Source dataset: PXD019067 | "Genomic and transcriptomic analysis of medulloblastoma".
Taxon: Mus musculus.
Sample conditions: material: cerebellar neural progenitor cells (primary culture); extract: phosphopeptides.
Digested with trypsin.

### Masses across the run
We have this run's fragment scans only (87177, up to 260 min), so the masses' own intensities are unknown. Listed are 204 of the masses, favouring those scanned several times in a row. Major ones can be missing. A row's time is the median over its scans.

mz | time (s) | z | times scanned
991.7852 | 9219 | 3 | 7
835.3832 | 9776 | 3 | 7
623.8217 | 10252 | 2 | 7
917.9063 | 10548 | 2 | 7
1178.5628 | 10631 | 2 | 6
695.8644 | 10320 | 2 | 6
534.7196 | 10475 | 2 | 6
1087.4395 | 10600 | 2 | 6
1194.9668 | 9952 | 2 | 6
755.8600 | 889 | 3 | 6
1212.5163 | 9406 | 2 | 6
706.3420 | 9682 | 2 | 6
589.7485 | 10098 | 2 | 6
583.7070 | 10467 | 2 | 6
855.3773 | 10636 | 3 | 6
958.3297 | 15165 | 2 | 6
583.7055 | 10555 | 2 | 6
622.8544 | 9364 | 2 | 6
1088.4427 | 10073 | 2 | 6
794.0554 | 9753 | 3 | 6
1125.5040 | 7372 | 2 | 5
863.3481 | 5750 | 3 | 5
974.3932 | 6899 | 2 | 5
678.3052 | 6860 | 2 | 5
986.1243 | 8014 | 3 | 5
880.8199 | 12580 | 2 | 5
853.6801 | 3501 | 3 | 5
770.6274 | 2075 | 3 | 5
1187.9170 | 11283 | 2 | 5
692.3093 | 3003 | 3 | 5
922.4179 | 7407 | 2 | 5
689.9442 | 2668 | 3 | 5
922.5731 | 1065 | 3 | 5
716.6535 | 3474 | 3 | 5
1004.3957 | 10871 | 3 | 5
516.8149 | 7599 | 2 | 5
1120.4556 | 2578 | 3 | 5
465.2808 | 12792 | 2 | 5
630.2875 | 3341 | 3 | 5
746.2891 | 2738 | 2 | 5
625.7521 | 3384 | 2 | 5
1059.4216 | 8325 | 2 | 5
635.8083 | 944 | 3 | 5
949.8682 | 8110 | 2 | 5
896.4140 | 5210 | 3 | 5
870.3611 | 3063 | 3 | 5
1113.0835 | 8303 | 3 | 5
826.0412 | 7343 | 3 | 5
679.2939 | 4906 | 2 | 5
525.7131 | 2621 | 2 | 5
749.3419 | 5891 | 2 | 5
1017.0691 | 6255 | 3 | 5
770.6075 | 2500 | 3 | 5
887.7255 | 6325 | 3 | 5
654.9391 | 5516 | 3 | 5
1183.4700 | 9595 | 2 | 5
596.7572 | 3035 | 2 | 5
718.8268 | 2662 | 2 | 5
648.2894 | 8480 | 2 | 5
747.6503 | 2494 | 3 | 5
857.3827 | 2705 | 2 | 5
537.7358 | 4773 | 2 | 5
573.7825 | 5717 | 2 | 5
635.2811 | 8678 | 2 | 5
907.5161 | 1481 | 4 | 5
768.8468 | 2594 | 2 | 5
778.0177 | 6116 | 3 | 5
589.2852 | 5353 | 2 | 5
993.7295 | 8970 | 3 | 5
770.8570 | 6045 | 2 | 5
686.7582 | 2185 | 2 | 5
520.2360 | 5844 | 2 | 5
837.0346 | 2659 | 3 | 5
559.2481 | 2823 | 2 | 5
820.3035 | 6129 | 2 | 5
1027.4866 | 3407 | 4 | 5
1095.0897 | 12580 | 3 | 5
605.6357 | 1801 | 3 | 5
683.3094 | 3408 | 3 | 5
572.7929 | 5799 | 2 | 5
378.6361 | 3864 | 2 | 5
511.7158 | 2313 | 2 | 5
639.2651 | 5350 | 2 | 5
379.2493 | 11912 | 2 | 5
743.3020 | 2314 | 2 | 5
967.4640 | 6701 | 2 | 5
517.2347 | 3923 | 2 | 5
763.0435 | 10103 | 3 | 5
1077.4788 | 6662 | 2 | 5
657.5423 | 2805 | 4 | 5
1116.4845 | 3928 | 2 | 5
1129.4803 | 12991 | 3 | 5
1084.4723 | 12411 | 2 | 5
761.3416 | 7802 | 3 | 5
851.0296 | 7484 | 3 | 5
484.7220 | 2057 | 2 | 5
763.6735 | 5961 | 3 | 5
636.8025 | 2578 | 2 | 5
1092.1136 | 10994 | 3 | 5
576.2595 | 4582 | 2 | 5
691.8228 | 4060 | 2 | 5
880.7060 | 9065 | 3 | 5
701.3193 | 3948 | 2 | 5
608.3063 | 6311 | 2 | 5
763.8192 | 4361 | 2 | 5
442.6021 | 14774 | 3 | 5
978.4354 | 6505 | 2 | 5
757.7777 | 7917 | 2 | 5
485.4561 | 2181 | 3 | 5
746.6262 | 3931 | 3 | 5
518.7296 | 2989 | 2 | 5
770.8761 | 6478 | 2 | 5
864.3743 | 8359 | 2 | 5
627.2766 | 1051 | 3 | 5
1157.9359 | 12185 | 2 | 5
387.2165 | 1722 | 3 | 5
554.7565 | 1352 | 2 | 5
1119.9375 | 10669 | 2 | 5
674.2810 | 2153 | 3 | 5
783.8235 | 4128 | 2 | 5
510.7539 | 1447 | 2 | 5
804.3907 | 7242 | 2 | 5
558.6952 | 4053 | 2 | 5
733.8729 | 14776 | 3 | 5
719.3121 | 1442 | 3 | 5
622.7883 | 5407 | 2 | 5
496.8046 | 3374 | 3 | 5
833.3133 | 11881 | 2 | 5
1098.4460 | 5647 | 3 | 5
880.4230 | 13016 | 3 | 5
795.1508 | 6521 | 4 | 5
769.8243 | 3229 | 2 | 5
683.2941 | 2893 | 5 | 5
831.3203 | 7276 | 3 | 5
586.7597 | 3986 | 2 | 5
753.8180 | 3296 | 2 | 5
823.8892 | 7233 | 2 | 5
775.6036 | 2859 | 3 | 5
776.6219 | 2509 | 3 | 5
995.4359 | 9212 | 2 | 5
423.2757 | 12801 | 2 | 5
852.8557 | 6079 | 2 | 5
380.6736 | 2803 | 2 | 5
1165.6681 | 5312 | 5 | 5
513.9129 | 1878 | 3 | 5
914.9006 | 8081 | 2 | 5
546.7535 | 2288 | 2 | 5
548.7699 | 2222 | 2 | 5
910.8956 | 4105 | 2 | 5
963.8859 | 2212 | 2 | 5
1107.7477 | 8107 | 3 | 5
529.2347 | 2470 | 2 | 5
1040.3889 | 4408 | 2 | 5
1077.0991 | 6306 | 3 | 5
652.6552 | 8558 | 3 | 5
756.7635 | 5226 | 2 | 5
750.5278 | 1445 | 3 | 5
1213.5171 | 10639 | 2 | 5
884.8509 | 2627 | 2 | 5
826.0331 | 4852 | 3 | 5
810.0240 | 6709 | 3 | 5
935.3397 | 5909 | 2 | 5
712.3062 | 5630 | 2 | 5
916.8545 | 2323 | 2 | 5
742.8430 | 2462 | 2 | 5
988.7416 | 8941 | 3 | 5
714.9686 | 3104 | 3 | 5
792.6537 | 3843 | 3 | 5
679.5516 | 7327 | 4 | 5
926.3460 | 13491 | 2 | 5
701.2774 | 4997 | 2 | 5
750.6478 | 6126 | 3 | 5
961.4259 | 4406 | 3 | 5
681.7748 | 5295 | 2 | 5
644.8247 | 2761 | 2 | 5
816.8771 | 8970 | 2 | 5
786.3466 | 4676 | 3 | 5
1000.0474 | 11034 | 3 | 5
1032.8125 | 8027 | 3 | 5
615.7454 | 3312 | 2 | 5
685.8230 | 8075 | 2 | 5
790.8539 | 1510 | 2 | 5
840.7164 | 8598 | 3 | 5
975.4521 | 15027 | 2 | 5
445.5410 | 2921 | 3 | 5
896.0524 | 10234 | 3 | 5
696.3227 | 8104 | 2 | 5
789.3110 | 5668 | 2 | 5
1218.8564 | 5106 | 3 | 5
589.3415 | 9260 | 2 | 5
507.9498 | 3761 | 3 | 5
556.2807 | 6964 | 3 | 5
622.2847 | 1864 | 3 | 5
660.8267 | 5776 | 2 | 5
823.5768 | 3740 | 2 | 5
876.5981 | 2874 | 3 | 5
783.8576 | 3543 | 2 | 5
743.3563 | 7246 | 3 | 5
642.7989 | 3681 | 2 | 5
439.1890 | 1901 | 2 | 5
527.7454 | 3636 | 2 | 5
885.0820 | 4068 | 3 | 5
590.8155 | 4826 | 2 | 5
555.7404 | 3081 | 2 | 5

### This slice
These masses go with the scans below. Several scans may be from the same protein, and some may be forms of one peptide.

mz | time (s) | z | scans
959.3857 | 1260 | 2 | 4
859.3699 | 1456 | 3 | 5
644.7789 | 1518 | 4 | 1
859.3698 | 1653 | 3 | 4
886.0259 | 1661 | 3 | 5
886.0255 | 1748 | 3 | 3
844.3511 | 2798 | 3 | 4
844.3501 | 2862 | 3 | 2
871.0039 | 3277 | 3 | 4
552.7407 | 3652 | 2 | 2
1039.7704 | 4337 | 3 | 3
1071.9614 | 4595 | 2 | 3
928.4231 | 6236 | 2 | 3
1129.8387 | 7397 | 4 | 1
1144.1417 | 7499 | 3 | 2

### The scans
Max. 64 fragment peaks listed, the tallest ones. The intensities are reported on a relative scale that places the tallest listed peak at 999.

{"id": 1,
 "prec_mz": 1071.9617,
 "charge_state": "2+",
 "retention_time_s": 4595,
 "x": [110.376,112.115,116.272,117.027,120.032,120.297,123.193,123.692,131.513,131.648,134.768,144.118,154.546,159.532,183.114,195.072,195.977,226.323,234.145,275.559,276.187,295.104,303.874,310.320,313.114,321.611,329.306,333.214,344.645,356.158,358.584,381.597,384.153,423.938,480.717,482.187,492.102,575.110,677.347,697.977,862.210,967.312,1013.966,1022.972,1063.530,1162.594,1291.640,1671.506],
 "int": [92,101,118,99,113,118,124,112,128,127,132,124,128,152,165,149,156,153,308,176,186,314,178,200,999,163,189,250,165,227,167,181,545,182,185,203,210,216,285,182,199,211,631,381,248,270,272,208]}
Interpreted peaks: 313.114 (b3), 384.153 (b4), 1022.972 (parent-H3PO4++), 295.104 (b3-H2O), 234.145 (y2), 677.347 (y6), 1291.640 (y11), 1162.594 (y10), 333.214 (y3), 1063.530 (y9), 356.158 (a4)
First choice: (-17.03)-QSNASS(+79.97)DVEVEEKETNVSK
ID confidence: 65%
Alternatives: (-17.03)-QSNAS(+79.97)SDVEVEEKETNVSK (20%)
From: PC4 and SFRS1-interacting protein (Psip1, Q99JF8)

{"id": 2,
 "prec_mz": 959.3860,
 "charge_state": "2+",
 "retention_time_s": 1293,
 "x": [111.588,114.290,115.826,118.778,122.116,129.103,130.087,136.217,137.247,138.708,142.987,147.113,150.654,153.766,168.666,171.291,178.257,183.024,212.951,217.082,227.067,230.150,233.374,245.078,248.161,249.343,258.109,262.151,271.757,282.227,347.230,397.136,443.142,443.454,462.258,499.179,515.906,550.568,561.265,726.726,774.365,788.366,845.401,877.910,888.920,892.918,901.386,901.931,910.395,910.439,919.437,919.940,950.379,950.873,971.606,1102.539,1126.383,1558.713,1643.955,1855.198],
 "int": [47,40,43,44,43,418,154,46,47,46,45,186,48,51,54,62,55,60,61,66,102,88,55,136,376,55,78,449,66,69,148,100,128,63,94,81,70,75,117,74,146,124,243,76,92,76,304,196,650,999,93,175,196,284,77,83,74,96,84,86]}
Interpreted peaks: 910.395 (parent-H3PO4++), 129.103 (y1-H2O), 248.161 (y2), 950.873 (parent-NH3++), 845.401 (y8-H3PO4), 950.379 (parent-H2O++), 147.113 (y1), 130.087 (y1-NH3), 347.230 (y3), 774.365 (y7-H3PO4), 245.078 (b2), 443.142 (b4-H2O), 788.366 (y14-H3PO4++), 227.067 (b2-H2O), 462.258 (y4), 230.150 (y2-H2O), 1102.539 (y10-H3PO4), 217.082 (a2)
First choice: EDTDQEEKAS(+79.97)NEDVTK
ID confidence: 99%
From: PC4 and SFRS1-interacting protein (Psip1, Q99JF8)

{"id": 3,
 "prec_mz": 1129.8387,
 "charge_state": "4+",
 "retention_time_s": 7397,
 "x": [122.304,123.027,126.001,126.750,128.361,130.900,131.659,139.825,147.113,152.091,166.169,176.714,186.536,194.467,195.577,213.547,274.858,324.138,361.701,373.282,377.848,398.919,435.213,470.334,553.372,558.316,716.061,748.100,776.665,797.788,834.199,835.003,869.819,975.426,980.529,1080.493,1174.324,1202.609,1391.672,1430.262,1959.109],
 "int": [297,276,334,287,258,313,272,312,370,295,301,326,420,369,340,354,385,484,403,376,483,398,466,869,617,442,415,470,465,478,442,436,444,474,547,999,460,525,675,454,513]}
Interpreted peaks: none
First choice: not identified

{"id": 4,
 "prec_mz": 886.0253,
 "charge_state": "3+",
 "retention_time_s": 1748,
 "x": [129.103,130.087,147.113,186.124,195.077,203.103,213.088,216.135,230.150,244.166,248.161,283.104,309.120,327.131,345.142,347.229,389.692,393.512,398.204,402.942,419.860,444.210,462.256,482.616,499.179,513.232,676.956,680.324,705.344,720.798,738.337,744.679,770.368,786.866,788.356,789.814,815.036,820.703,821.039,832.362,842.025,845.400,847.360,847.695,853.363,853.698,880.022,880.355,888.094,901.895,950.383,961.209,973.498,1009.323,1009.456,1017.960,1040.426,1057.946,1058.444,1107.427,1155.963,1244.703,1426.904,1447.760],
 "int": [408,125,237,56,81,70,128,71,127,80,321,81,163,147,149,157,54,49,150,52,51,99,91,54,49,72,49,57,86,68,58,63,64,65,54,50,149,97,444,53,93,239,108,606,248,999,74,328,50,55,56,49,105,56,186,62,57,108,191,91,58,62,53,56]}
Compared with scan 2, the neutral mass is about 738.30 Da heavier. The peaks in common include scan 2's y1, y2, y3 and y4.
Interpreted peaks: 129.103 (y1-H2O), 880.355 (parent-NH3+++), 248.161 (y2), 853.363 (parent-H3PO4+++), 845.400 (y8-H3PO4), 147.113 (y1), 1058.444 (y18-H3PO4++ isotope), 347.229 (y3), 345.142 (b3), 327.131 (b3-H2O), 213.088 (b2-H2O), 230.150 (y2-H2O), 130.087 (y1-NH3), 1057.946 (y18-H3PO4++), 973.498 (y9-H3PO4), 444.210 (b4), 462.256 (y4), 705.344 (y6), 880.022 (parent-H2O+++), 513.232 (b5-H3PO4), 203.103 (a2), 720.798 (y12-NH3++), 770.368 (b7-H3PO4), 1155.963 (b20-H3PO4++), 680.324 (y12-H3PO4++), 950.383 (y16-H2O++), 788.356 (y14-H3PO4++)
First choice: ETNVS(+79.97)KEDTDQEEKAS(+79.97)NEDVTK
ID confidence: 70%
Alternatives: ETNVSKEDT(+79.97)DQEEKAS(+79.97)NEDVTK (30%)
From: PC4 and SFRS1-interacting protein (Psip1, Q99JF8)

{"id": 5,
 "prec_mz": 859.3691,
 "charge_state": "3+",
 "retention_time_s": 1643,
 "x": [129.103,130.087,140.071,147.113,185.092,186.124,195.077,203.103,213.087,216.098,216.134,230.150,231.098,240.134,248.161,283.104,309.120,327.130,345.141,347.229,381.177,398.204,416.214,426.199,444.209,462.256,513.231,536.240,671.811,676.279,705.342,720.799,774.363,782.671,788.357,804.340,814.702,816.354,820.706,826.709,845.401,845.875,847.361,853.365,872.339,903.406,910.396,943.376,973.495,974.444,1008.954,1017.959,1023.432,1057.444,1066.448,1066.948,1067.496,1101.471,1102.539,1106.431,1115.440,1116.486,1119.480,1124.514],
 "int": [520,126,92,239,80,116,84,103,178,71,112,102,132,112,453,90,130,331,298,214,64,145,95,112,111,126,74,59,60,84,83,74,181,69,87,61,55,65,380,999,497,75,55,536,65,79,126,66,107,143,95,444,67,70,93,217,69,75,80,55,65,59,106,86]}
Relative to scan 2, this peptide measures about 658.33 Da heavier. The peaks in common include that scan's y1, y2, y3 and y4. Moved by the same mass: that scan's b2 to 903.406 (b8 here).
Interpreted peaks: 826.709 (parent-H3PO4+++), 853.365 (parent-H2O+++), 129.103 (y1-H2O), 845.401 (y8-H3PO4), 248.161 (y2), 1017.959 (y18-H3PO4++), 327.130 (b3-H2O), 345.141 (b3), 147.113 (y1), 1066.948 (y18++), 347.229 (y3), 774.363 (y7-H3PO4), 213.087 (b2-H2O), 974.444 (y17-H3PO4++), 231.098 (b2), 462.256 (y4), 130.087 (y1-NH3), 910.396 (y16-H3PO4++), 216.134 (SK internal), 426.199 (b4-H2O), 444.209 (b4), 973.495 (y9-H3PO4), 1119.480 (b10), 203.103 (a2), 230.150 (y2-H2O), 416.214 (a4), 1066.448 (b19-H3PO4++), 788.357 (y14-H3PO4++), 1124.514 (y20-H3PO4++), 705.342 (y6), 1102.539 (y10-H3PO4), 903.406 (b8), 845.875 (y15-H3PO4++), 1101.471 (b10-H2O), 513.231 (b5-H2O), 720.799 (y12-NH3++), 216.098 (TN internal), 1067.496 (y19-H3PO4++), 782.671 (y20+++), 1023.432 (y17++), 943.376 (y8), 872.339 (y7), 1115.440 (b19++), 816.354 (y21+++), 1116.486 (y19++), 536.240 (y9++), 1106.431 (b19-H2O++)
First choice: ETNVSKEDTDQEEKAS(+79.97)NEDVTK
ID confidence: 99%
From: PC4 and SFRS1-interacting protein (Psip1, Q99JF8)

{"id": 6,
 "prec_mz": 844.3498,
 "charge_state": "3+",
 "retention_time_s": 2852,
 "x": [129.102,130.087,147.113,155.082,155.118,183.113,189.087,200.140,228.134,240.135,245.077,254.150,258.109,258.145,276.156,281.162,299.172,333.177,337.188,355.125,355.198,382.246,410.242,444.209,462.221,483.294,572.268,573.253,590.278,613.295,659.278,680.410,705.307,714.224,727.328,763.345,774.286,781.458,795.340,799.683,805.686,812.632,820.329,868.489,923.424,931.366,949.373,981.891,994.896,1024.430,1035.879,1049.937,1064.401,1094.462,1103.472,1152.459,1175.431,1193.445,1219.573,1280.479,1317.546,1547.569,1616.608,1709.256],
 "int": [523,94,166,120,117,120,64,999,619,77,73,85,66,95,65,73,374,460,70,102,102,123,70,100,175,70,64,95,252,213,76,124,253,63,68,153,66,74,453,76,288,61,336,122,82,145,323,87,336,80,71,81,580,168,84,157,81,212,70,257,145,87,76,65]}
Interpreted peaks: 200.140 (a2), 228.134 (b2), 1064.401 (y9), 129.102 (y1-H2O), 333.177 (y3), 299.172 (b3), 820.329 (y7), 949.373 (y8), 1280.479 (y11), 705.307 (y6), 590.278 (y5), 1193.445 (y10), 462.221 (y4), 147.113 (y1), 1152.459 (y21++), 931.366 (y8-H2O), 680.410 (b7), 382.246 (KPGV internal), 868.489 (b9), 155.082 (PG internal), 355.198 (PGVT internal), 444.209 (y4-H2O), 573.253 (y5-NH3), 258.145 (y2-H2O), 130.087 (y1-NH3), 254.150 (b5-NH3++), 1103.472 (y21-H3PO4++), 1175.431 (y10-H2O), 781.458 (b8), 281.162 (b3-H2O), 245.077 (ED internal), 410.242 (b4-NH3), 258.109 (QE internal), 276.156 (y2), 189.087 (TS internal), 572.268 (y5-H2O)
First choice: NLAKPGVTSTS(+79.97)DSEDEDDQEGEK
ID confidence: 55%
Alternatives: NLAKPGVTST(+79.97)SDSEDEDDQEGEK (35%)
From: PC4 and SFRS1-interacting protein (Psip1, Q99JF8)

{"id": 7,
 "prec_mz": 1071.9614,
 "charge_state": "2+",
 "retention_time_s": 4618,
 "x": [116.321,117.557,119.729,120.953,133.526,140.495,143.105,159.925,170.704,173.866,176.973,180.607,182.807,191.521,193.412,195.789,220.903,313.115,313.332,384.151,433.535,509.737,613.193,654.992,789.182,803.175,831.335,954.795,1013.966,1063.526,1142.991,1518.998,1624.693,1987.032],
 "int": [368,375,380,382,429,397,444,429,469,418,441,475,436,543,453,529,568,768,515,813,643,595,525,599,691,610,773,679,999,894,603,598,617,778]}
Interpreted peaks: 1063.526 (y9), 384.151 (b4), 313.115 (b3)
First choice: (-17.03)-QSNASS(+79.97)DVEVEEKETNVSK
ID confidence: 30%
Alternatives: (-17.03)-QSNAS(+79.97)SDVEVEEKETNVSK (20%)
From: PC4 and SFRS1-interacting protein (Psip1, Q99JF8), if the peptide is right

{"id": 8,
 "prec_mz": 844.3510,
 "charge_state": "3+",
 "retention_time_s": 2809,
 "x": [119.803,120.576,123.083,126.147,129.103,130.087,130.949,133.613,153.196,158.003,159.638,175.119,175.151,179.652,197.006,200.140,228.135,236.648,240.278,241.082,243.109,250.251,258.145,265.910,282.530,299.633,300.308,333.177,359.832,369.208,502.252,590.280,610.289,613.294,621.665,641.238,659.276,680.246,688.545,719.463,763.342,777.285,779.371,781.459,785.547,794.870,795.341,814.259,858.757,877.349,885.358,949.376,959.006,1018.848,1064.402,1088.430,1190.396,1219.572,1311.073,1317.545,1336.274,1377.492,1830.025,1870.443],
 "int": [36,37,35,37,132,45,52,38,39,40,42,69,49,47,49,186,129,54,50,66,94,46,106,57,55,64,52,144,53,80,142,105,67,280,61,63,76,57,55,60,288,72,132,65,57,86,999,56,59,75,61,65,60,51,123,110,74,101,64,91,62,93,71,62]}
Interpreted peaks: 200.140 (a2), 333.177 (y3), 129.103 (y1-H2O), 228.135 (b2), 1064.402 (y9), 258.145 (y2-H2O), 590.280 (y5), 1377.492 (y12-H3PO4), 781.459 (b8), 949.376 (y8), 130.087 (y1-NH3)
First choice: NLAKPGVTSTSDS(+79.97)EDEDDQEGEK
ID confidence: 45%
Alternatives: NLAKPGVTSTS(+79.97)DSEDEDDQEGEK (20%); NLAKPGVTS(+79.97)TSDSEDEDDQEGEK (10%); NLAKPGVTST(+79.97)SDSEDEDDQEGEK (5%)
From: PC4 and SFRS1-interacting protein (Psip1, Q99JF8)

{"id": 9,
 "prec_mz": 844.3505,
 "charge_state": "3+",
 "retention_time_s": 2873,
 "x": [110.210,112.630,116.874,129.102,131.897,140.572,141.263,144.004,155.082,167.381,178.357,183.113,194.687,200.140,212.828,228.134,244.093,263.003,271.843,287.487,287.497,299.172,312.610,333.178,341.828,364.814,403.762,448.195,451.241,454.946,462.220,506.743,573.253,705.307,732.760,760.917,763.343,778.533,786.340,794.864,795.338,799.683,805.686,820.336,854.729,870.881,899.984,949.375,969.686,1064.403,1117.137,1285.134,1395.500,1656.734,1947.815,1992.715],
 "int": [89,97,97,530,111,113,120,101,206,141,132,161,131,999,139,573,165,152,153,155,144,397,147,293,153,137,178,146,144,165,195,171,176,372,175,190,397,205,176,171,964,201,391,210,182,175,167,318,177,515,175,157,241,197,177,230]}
Interpreted peaks: 200.140 (a2), 228.134 (b2), 129.102 (y1-H2O), 1064.403 (y9), 299.172 (b3), 705.307 (y6), 949.375 (y8), 333.178 (y3), 1395.500 (y12), 820.336 (y7), 462.220 (y4), 573.253 (y5-NH3), 732.760 (y13-H3PO4++)
First choice: NLAKPGVTSTS(+79.97)DSEDEDDQEGEK
ID confidence: 25%
Alternatives: NLAKPGVT(+79.97)STSDSEDEDDQEGEK (25%); NLAKPGVTS(+79.97)TSDSEDEDDQEGEK (25%); NLAKPGVTST(+79.97)SDSEDEDDQEGEK (5%)
From: PC4 and SFRS1-interacting protein (Psip1, Q99JF8)

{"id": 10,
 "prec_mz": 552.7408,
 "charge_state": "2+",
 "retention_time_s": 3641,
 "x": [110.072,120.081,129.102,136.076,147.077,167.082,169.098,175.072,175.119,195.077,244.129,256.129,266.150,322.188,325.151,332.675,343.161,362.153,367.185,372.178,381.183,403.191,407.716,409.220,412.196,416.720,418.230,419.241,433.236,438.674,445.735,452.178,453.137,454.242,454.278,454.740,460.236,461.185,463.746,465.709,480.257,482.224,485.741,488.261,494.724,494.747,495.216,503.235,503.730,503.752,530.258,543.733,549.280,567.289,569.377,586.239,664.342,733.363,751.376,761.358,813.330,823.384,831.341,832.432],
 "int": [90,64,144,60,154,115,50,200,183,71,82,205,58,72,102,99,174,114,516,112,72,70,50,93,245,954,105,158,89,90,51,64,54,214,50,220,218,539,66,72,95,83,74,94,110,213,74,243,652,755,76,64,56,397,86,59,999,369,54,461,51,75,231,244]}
Interpreted peaks: 664.342 (y6), 416.720 (y8-H3PO4++), 503.752 (parent-H3PO4++), 367.185 (y7-H3PO4++), 567.289 (y5), 733.363 (y7-H3PO4), 832.432 (y8-H3PO4), 831.341 (y7), 460.236 (y9-H3PO4++), 256.129 (b3-H2O), 175.072 (b2), 175.119 (y1), 343.161 (b4-H3PO4), 147.077 (a2), 332.675 (y6++), 480.257 (y4), 409.220 (y3), 322.188 (y2), 465.709 (y8++), 120.081 (imm F), 543.733 (parent-H2O++), 549.280 (y5-H2O), 813.330 (y7-H2O)
First choice: SSVS(+79.97)PSASFR
ID confidence: 99%
From: Transducin-like enhancer protein 4 (Tle4, Q62441)

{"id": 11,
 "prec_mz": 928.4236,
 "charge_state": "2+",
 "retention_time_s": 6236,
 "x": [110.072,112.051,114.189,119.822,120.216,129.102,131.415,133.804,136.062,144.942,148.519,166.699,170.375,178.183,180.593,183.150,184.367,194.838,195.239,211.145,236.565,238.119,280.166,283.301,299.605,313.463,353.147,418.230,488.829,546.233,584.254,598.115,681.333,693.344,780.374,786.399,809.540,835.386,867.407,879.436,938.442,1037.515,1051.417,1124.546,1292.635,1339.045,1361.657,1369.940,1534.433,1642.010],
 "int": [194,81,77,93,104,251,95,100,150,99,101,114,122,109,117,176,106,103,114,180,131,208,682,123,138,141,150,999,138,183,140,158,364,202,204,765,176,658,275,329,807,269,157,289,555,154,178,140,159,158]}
Interpreted peaks: 418.230 (y4), 938.442 (y10), 786.399 (y17-H3PO4++), 835.386 (y17++), 1292.635 (y14), 681.333 (y15-H3PO4++), 879.436 (parent-H3PO4++), 1124.546 (y12), 867.407 (y9), 1037.515 (y11), 129.102 (y1-H2O), 780.374 (y8), 693.344 (y7), 546.233 (PIS(+79.97)PA internal), 211.145 (PI internal), 1361.657 (y15-H3PO4), 183.150 (PI-CO internal)
First choice: DAPIS(+79.97)PASVASSSSTPSSK
ID confidence: 99%
From: Transducin-like enhancer protein 4 (Tle4, Q62441)

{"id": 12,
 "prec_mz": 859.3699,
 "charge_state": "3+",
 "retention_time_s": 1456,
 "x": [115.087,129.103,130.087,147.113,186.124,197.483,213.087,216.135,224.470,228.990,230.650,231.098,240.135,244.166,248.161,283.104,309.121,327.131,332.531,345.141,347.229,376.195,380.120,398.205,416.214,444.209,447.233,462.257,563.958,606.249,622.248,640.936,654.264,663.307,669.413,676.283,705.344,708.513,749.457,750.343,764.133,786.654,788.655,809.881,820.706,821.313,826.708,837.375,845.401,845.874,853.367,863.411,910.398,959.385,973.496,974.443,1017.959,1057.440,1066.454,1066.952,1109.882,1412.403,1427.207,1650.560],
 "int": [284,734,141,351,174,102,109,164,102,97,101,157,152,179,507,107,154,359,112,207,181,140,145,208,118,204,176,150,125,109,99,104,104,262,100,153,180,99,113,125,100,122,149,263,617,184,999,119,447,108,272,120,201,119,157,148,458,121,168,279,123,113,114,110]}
Same precursor as scan 5, but 3 min earlier. Recurring here: scan 5's b3, b4, y1, y2, y3, y4, y6 and y18++.
Interpreted peaks: 826.708 (parent-H3PO4+++), 129.103 (y1-H2O), 248.161 (y2), 1017.959 (y18-H3PO4++), 845.401 (y8-H3PO4), 327.131 (b3-H2O), 147.113 (y1), 1066.952 (y18++), 853.367 (parent-H2O+++), 345.141 (b3), 444.209 (b4), 910.398 (y16-H3PO4++), 347.229 (y3), 705.344 (y6), 1066.454 (b19-H3PO4++), 216.135 (SK internal), 973.496 (y9-H3PO4), 231.098 (b2), 462.257 (y4), 974.443 (y17-H3PO4++), 130.087 (y1-NH3), 959.385 (y16++), 416.214 (a4), 213.087 (b2-H2O), 845.874 (y15-H3PO4++)
First choice: ETNVSKEDTDQEEKAS(+79.97)NEDVTK
ID confidence: 95%
From: PC4 and SFRS1-interacting protein (Psip1, Q99JF8)

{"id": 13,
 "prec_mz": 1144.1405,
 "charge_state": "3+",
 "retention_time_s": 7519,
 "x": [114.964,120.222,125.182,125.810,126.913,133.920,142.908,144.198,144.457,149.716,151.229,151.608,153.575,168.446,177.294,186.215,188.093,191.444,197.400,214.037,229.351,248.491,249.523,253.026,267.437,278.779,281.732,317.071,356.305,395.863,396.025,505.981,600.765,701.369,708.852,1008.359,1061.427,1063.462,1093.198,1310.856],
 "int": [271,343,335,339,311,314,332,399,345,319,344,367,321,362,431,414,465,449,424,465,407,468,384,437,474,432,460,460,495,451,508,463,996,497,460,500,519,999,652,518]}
Interpreted peaks: none
First choice: not identified

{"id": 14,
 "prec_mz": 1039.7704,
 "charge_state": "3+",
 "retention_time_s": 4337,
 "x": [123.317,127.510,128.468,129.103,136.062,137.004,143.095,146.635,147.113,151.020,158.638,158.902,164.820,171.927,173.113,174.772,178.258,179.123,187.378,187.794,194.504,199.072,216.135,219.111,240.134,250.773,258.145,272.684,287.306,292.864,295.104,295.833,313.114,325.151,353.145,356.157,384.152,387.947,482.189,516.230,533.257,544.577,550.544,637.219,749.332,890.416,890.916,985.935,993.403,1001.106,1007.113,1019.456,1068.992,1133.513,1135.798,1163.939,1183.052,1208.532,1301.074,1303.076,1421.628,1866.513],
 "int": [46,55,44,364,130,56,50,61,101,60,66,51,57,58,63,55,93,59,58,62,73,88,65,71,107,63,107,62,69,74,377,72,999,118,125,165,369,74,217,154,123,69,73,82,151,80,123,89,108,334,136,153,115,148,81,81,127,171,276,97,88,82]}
Interpreted peaks: 313.114 (b3), 295.104 (b3-H2O), 384.152 (b4), 129.103 (y1-H2O), 1208.532 (y10), 356.157 (a4), 516.230 (y4-NH3), 1019.456 (y17++), 749.332 (y6), 1133.513 (y19++), 1007.113 (parent-H3PO4+++), 1183.052 (y20++), 890.916 (y15++ isotope), 533.257 (y4), 1068.992 (y18++), 993.403 (y8), 258.145 (y2-H2O), 147.113 (y1), 1421.628 (y12), 199.072 (b2), 890.416 (y15++), 216.135 (SK internal)
First choice: (-17.03)-QSNASS(+79.97)DVEVEEKETNVSKEDTDQEEK
ID confidence: 70%
Alternatives: (-17.03)-QSNAS(+79.97)SDVEVEEKETNVSKEDTDQEEK (25%)
From: PC4 and SFRS1-interacting protein (Psip1, Q99JF8)

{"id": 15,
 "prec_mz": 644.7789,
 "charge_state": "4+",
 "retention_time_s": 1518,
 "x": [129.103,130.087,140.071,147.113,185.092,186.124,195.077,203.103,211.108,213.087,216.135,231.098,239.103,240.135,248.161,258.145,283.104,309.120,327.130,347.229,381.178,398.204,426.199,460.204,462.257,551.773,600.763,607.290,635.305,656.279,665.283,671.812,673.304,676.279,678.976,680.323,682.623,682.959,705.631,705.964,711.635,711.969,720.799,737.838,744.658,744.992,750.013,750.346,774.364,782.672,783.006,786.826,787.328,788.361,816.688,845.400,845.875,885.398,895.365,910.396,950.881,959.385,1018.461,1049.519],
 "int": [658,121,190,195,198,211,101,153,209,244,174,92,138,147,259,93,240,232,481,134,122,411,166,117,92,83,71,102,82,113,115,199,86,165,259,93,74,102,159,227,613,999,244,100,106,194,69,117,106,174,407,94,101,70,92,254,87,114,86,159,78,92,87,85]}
The same neutral mass as scan 5, in a different charge state, but 2 min earlier. Shared peaks include scan 5's b2, y1, y2, y3, y4 and y20+++.
Interpreted peaks: 711.969 (y18+++ isotope), 129.103 (y1-H2O), 711.635 (y18+++), 327.130 (b3-H2O), 783.006 (y20+++ isotope), 248.161 (y2), 845.400 (y8-H3PO4), 720.799 (y12-NH3++), 213.087 (b2-H2O), 147.113 (y1), 744.992 (y19+++ isotope), 216.135 (SK internal), 782.672 (y20+++), 426.199 (b4-H2O), 910.396 (y16-H3PO4++), 203.103 (a2), 240.135 (KE-H2O internal), 347.229 (y3), 130.087 (y1-NH3), 460.204 (SKED internal), 665.283 (y11++), 885.398 (b8-H2O), 656.279 (y11-H2O++), 744.658 (y19+++), 774.364 (y7-H3PO4), 682.959 (y17+++ isotope), 787.328 (y13++ isotope), 737.838 (y13-H3PO4++), 786.826 (y13++), 680.323 (y12-H3PO4++), 258.145 (KE internal), 462.257 (y4), 959.385 (y16++), 231.098 (b2), 845.875 (y15-H3PO4++), 551.773 (y10-H3PO4++), 950.881 (y16-NH3++), 682.623 (y17+++), 600.763 (y10++), 788.361 (y14-H3PO4++)
First choice: ETNVSKEDTDQEEKAS(+79.97)NEDVTK
ID confidence: 99%
From: PC4 and SFRS1-interacting protein (Psip1, Q99JF8)

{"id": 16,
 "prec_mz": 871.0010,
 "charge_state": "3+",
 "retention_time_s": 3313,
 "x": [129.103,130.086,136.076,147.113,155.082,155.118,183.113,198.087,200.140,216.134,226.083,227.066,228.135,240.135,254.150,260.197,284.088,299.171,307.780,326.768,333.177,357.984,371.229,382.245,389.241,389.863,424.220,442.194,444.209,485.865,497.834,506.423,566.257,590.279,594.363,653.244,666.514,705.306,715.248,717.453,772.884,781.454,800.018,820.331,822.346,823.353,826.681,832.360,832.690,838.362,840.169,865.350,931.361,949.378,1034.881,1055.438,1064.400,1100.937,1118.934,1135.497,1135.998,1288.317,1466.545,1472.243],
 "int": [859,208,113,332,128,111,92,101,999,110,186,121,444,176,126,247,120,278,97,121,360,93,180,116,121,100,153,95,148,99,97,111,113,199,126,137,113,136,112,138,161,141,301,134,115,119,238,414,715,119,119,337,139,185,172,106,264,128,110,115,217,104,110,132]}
Interpreted peaks: 200.140 (a2), 129.103 (y1-H2O), 228.135 (b2), 333.177 (y3), 147.113 (y1), 299.171 (b3), 1064.400 (y9), 130.086 (y1-NH3), 590.279 (y5), 949.378 (y8), 444.209 (y4-H2O), 781.454 (b8), 931.361 (y8-H2O), 705.306 (y6), 820.331 (y7), 254.150 (b5-NH3++), 382.245 (KPGV internal)
First choice: NLAKPGVTS(+79.97)TS(+79.97)DSEDEDDQEGEK
ID confidence: 20%
Alternatives: NLAKPGVTS(+79.97)TSDS(+79.97)EDEDDQEGEK (20%); NLAKPGVTSTS(+79.97)DS(+79.97)EDEDDQEGEK (15%); NLAKPGVTST(+79.97)S(+79.97)DSEDEDDQEGEK (10%)
From: PC4 and SFRS1-interacting protein (Psip1, Q99JF8), if the peptide is right

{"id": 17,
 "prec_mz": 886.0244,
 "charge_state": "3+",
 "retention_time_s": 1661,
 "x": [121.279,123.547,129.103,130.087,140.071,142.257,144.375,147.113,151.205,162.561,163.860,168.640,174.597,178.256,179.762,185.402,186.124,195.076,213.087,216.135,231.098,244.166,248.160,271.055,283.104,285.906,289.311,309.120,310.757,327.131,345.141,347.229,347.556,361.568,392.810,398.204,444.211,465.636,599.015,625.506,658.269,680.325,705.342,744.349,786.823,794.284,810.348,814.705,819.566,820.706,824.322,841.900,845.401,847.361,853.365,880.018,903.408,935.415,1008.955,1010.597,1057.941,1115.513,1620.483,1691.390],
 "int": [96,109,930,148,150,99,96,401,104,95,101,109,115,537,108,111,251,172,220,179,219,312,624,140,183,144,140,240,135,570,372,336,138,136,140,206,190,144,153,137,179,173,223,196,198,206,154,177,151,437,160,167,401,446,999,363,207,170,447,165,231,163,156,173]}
Compared with scan 12, this peptide measures about 79.96 Da heavier. The peaks in common include that scan's b2, b3, b4, y1, y2, y3 and y6.
Interpreted peaks: 853.365 (parent-H3PO4+++), 129.103 (y1-H2O), 248.160 (y2), 327.131 (b3-H2O), 845.401 (y8-H3PO4), 147.113 (y1), 345.141 (b3), 880.018 (parent-H2O+++), 347.229 (y3), 1057.941 (y18-H3PO4++), 705.342 (y6), 213.087 (b2-H2O), 231.098 (b2), 903.408 (b8), 786.823 (y13++), 444.211 (b4), 680.325 (y12-H3PO4++), 130.087 (y1-NH3)
First choice: ETNVSKEDT(+79.97)DQEEKAS(+79.97)NEDVTK
ID confidence: 80%
Alternatives: ETNVS(+79.97)KEDTDQEEKAS(+79.97)NEDVTK (20%)
From: PC4 and SFRS1-interacting protein (Psip1, Q99JF8)

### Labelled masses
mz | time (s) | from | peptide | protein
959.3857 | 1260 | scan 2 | EDTDQEEKAS(+79.97)NEDVTK | Psip1
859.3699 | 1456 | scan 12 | ETNVSKEDTDQEEKAS(+79.97)NEDVTK | Psip1
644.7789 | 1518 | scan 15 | ETNVSKEDTDQEEKAS(+79.97)NEDVTK | Psip1
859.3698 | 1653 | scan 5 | ETNVSKEDTDQEEKAS(+79.97)NEDVTK | Psip1
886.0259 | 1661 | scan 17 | ETNVSKEDT(+79.97)DQEEKAS(+79.97)NEDVTK (site uncertain) | Psip1
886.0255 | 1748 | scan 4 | ETNVS(+79.97)KEDTDQEEKAS(+79.97)NEDVTK (site uncertain) | Psip1
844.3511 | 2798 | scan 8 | NLAKPGVTSTSDS(+79.97)EDEDDQEGEK (site uncertain) | Psip1
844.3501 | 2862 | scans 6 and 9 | NLAKPGVTSTS(+79.97)DSEDEDDQEGEK (site uncertain) | Psip1
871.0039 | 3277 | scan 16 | NLAKPGVTS(+79.97)TS(+79.97)DSEDEDDQEGEK (only a guess) | Psip1, if the peptide is right
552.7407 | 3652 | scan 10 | SSVS(+79.97)PSASFR | Tle4
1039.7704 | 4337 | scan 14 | (-17.03)-QSNASS(+79.97)DVEVEEKETNVSKEDTDQEEK (site uncertain) | Psip1
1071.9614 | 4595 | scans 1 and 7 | (-17.03)-QSNASS(+79.97)DVEVEEKETNVSK (site uncertain) | Psip1
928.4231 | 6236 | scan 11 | DAPIS(+79.97)PASVASSSSTPSSK | Tle4
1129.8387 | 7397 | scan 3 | not assigned | -
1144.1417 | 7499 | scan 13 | not assigned | -

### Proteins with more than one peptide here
- Scans 1, 2, 4, 5, 6, 8, 9, 12, 14, 15 and 17: 5 peptides of PC4 and SFRS1-interacting protein (Psip1, Q99JF8). These scans cover residues 101-135 and 262-284 of its 528 residues. Scans 7 and 16 may belong here too.
- Scans 10 and 11: 2 peptides of Transducin-like enhancer protein 4 (Tle4, Q62441). These scans cover residues 205-214 and 288-306 of its 773 residues.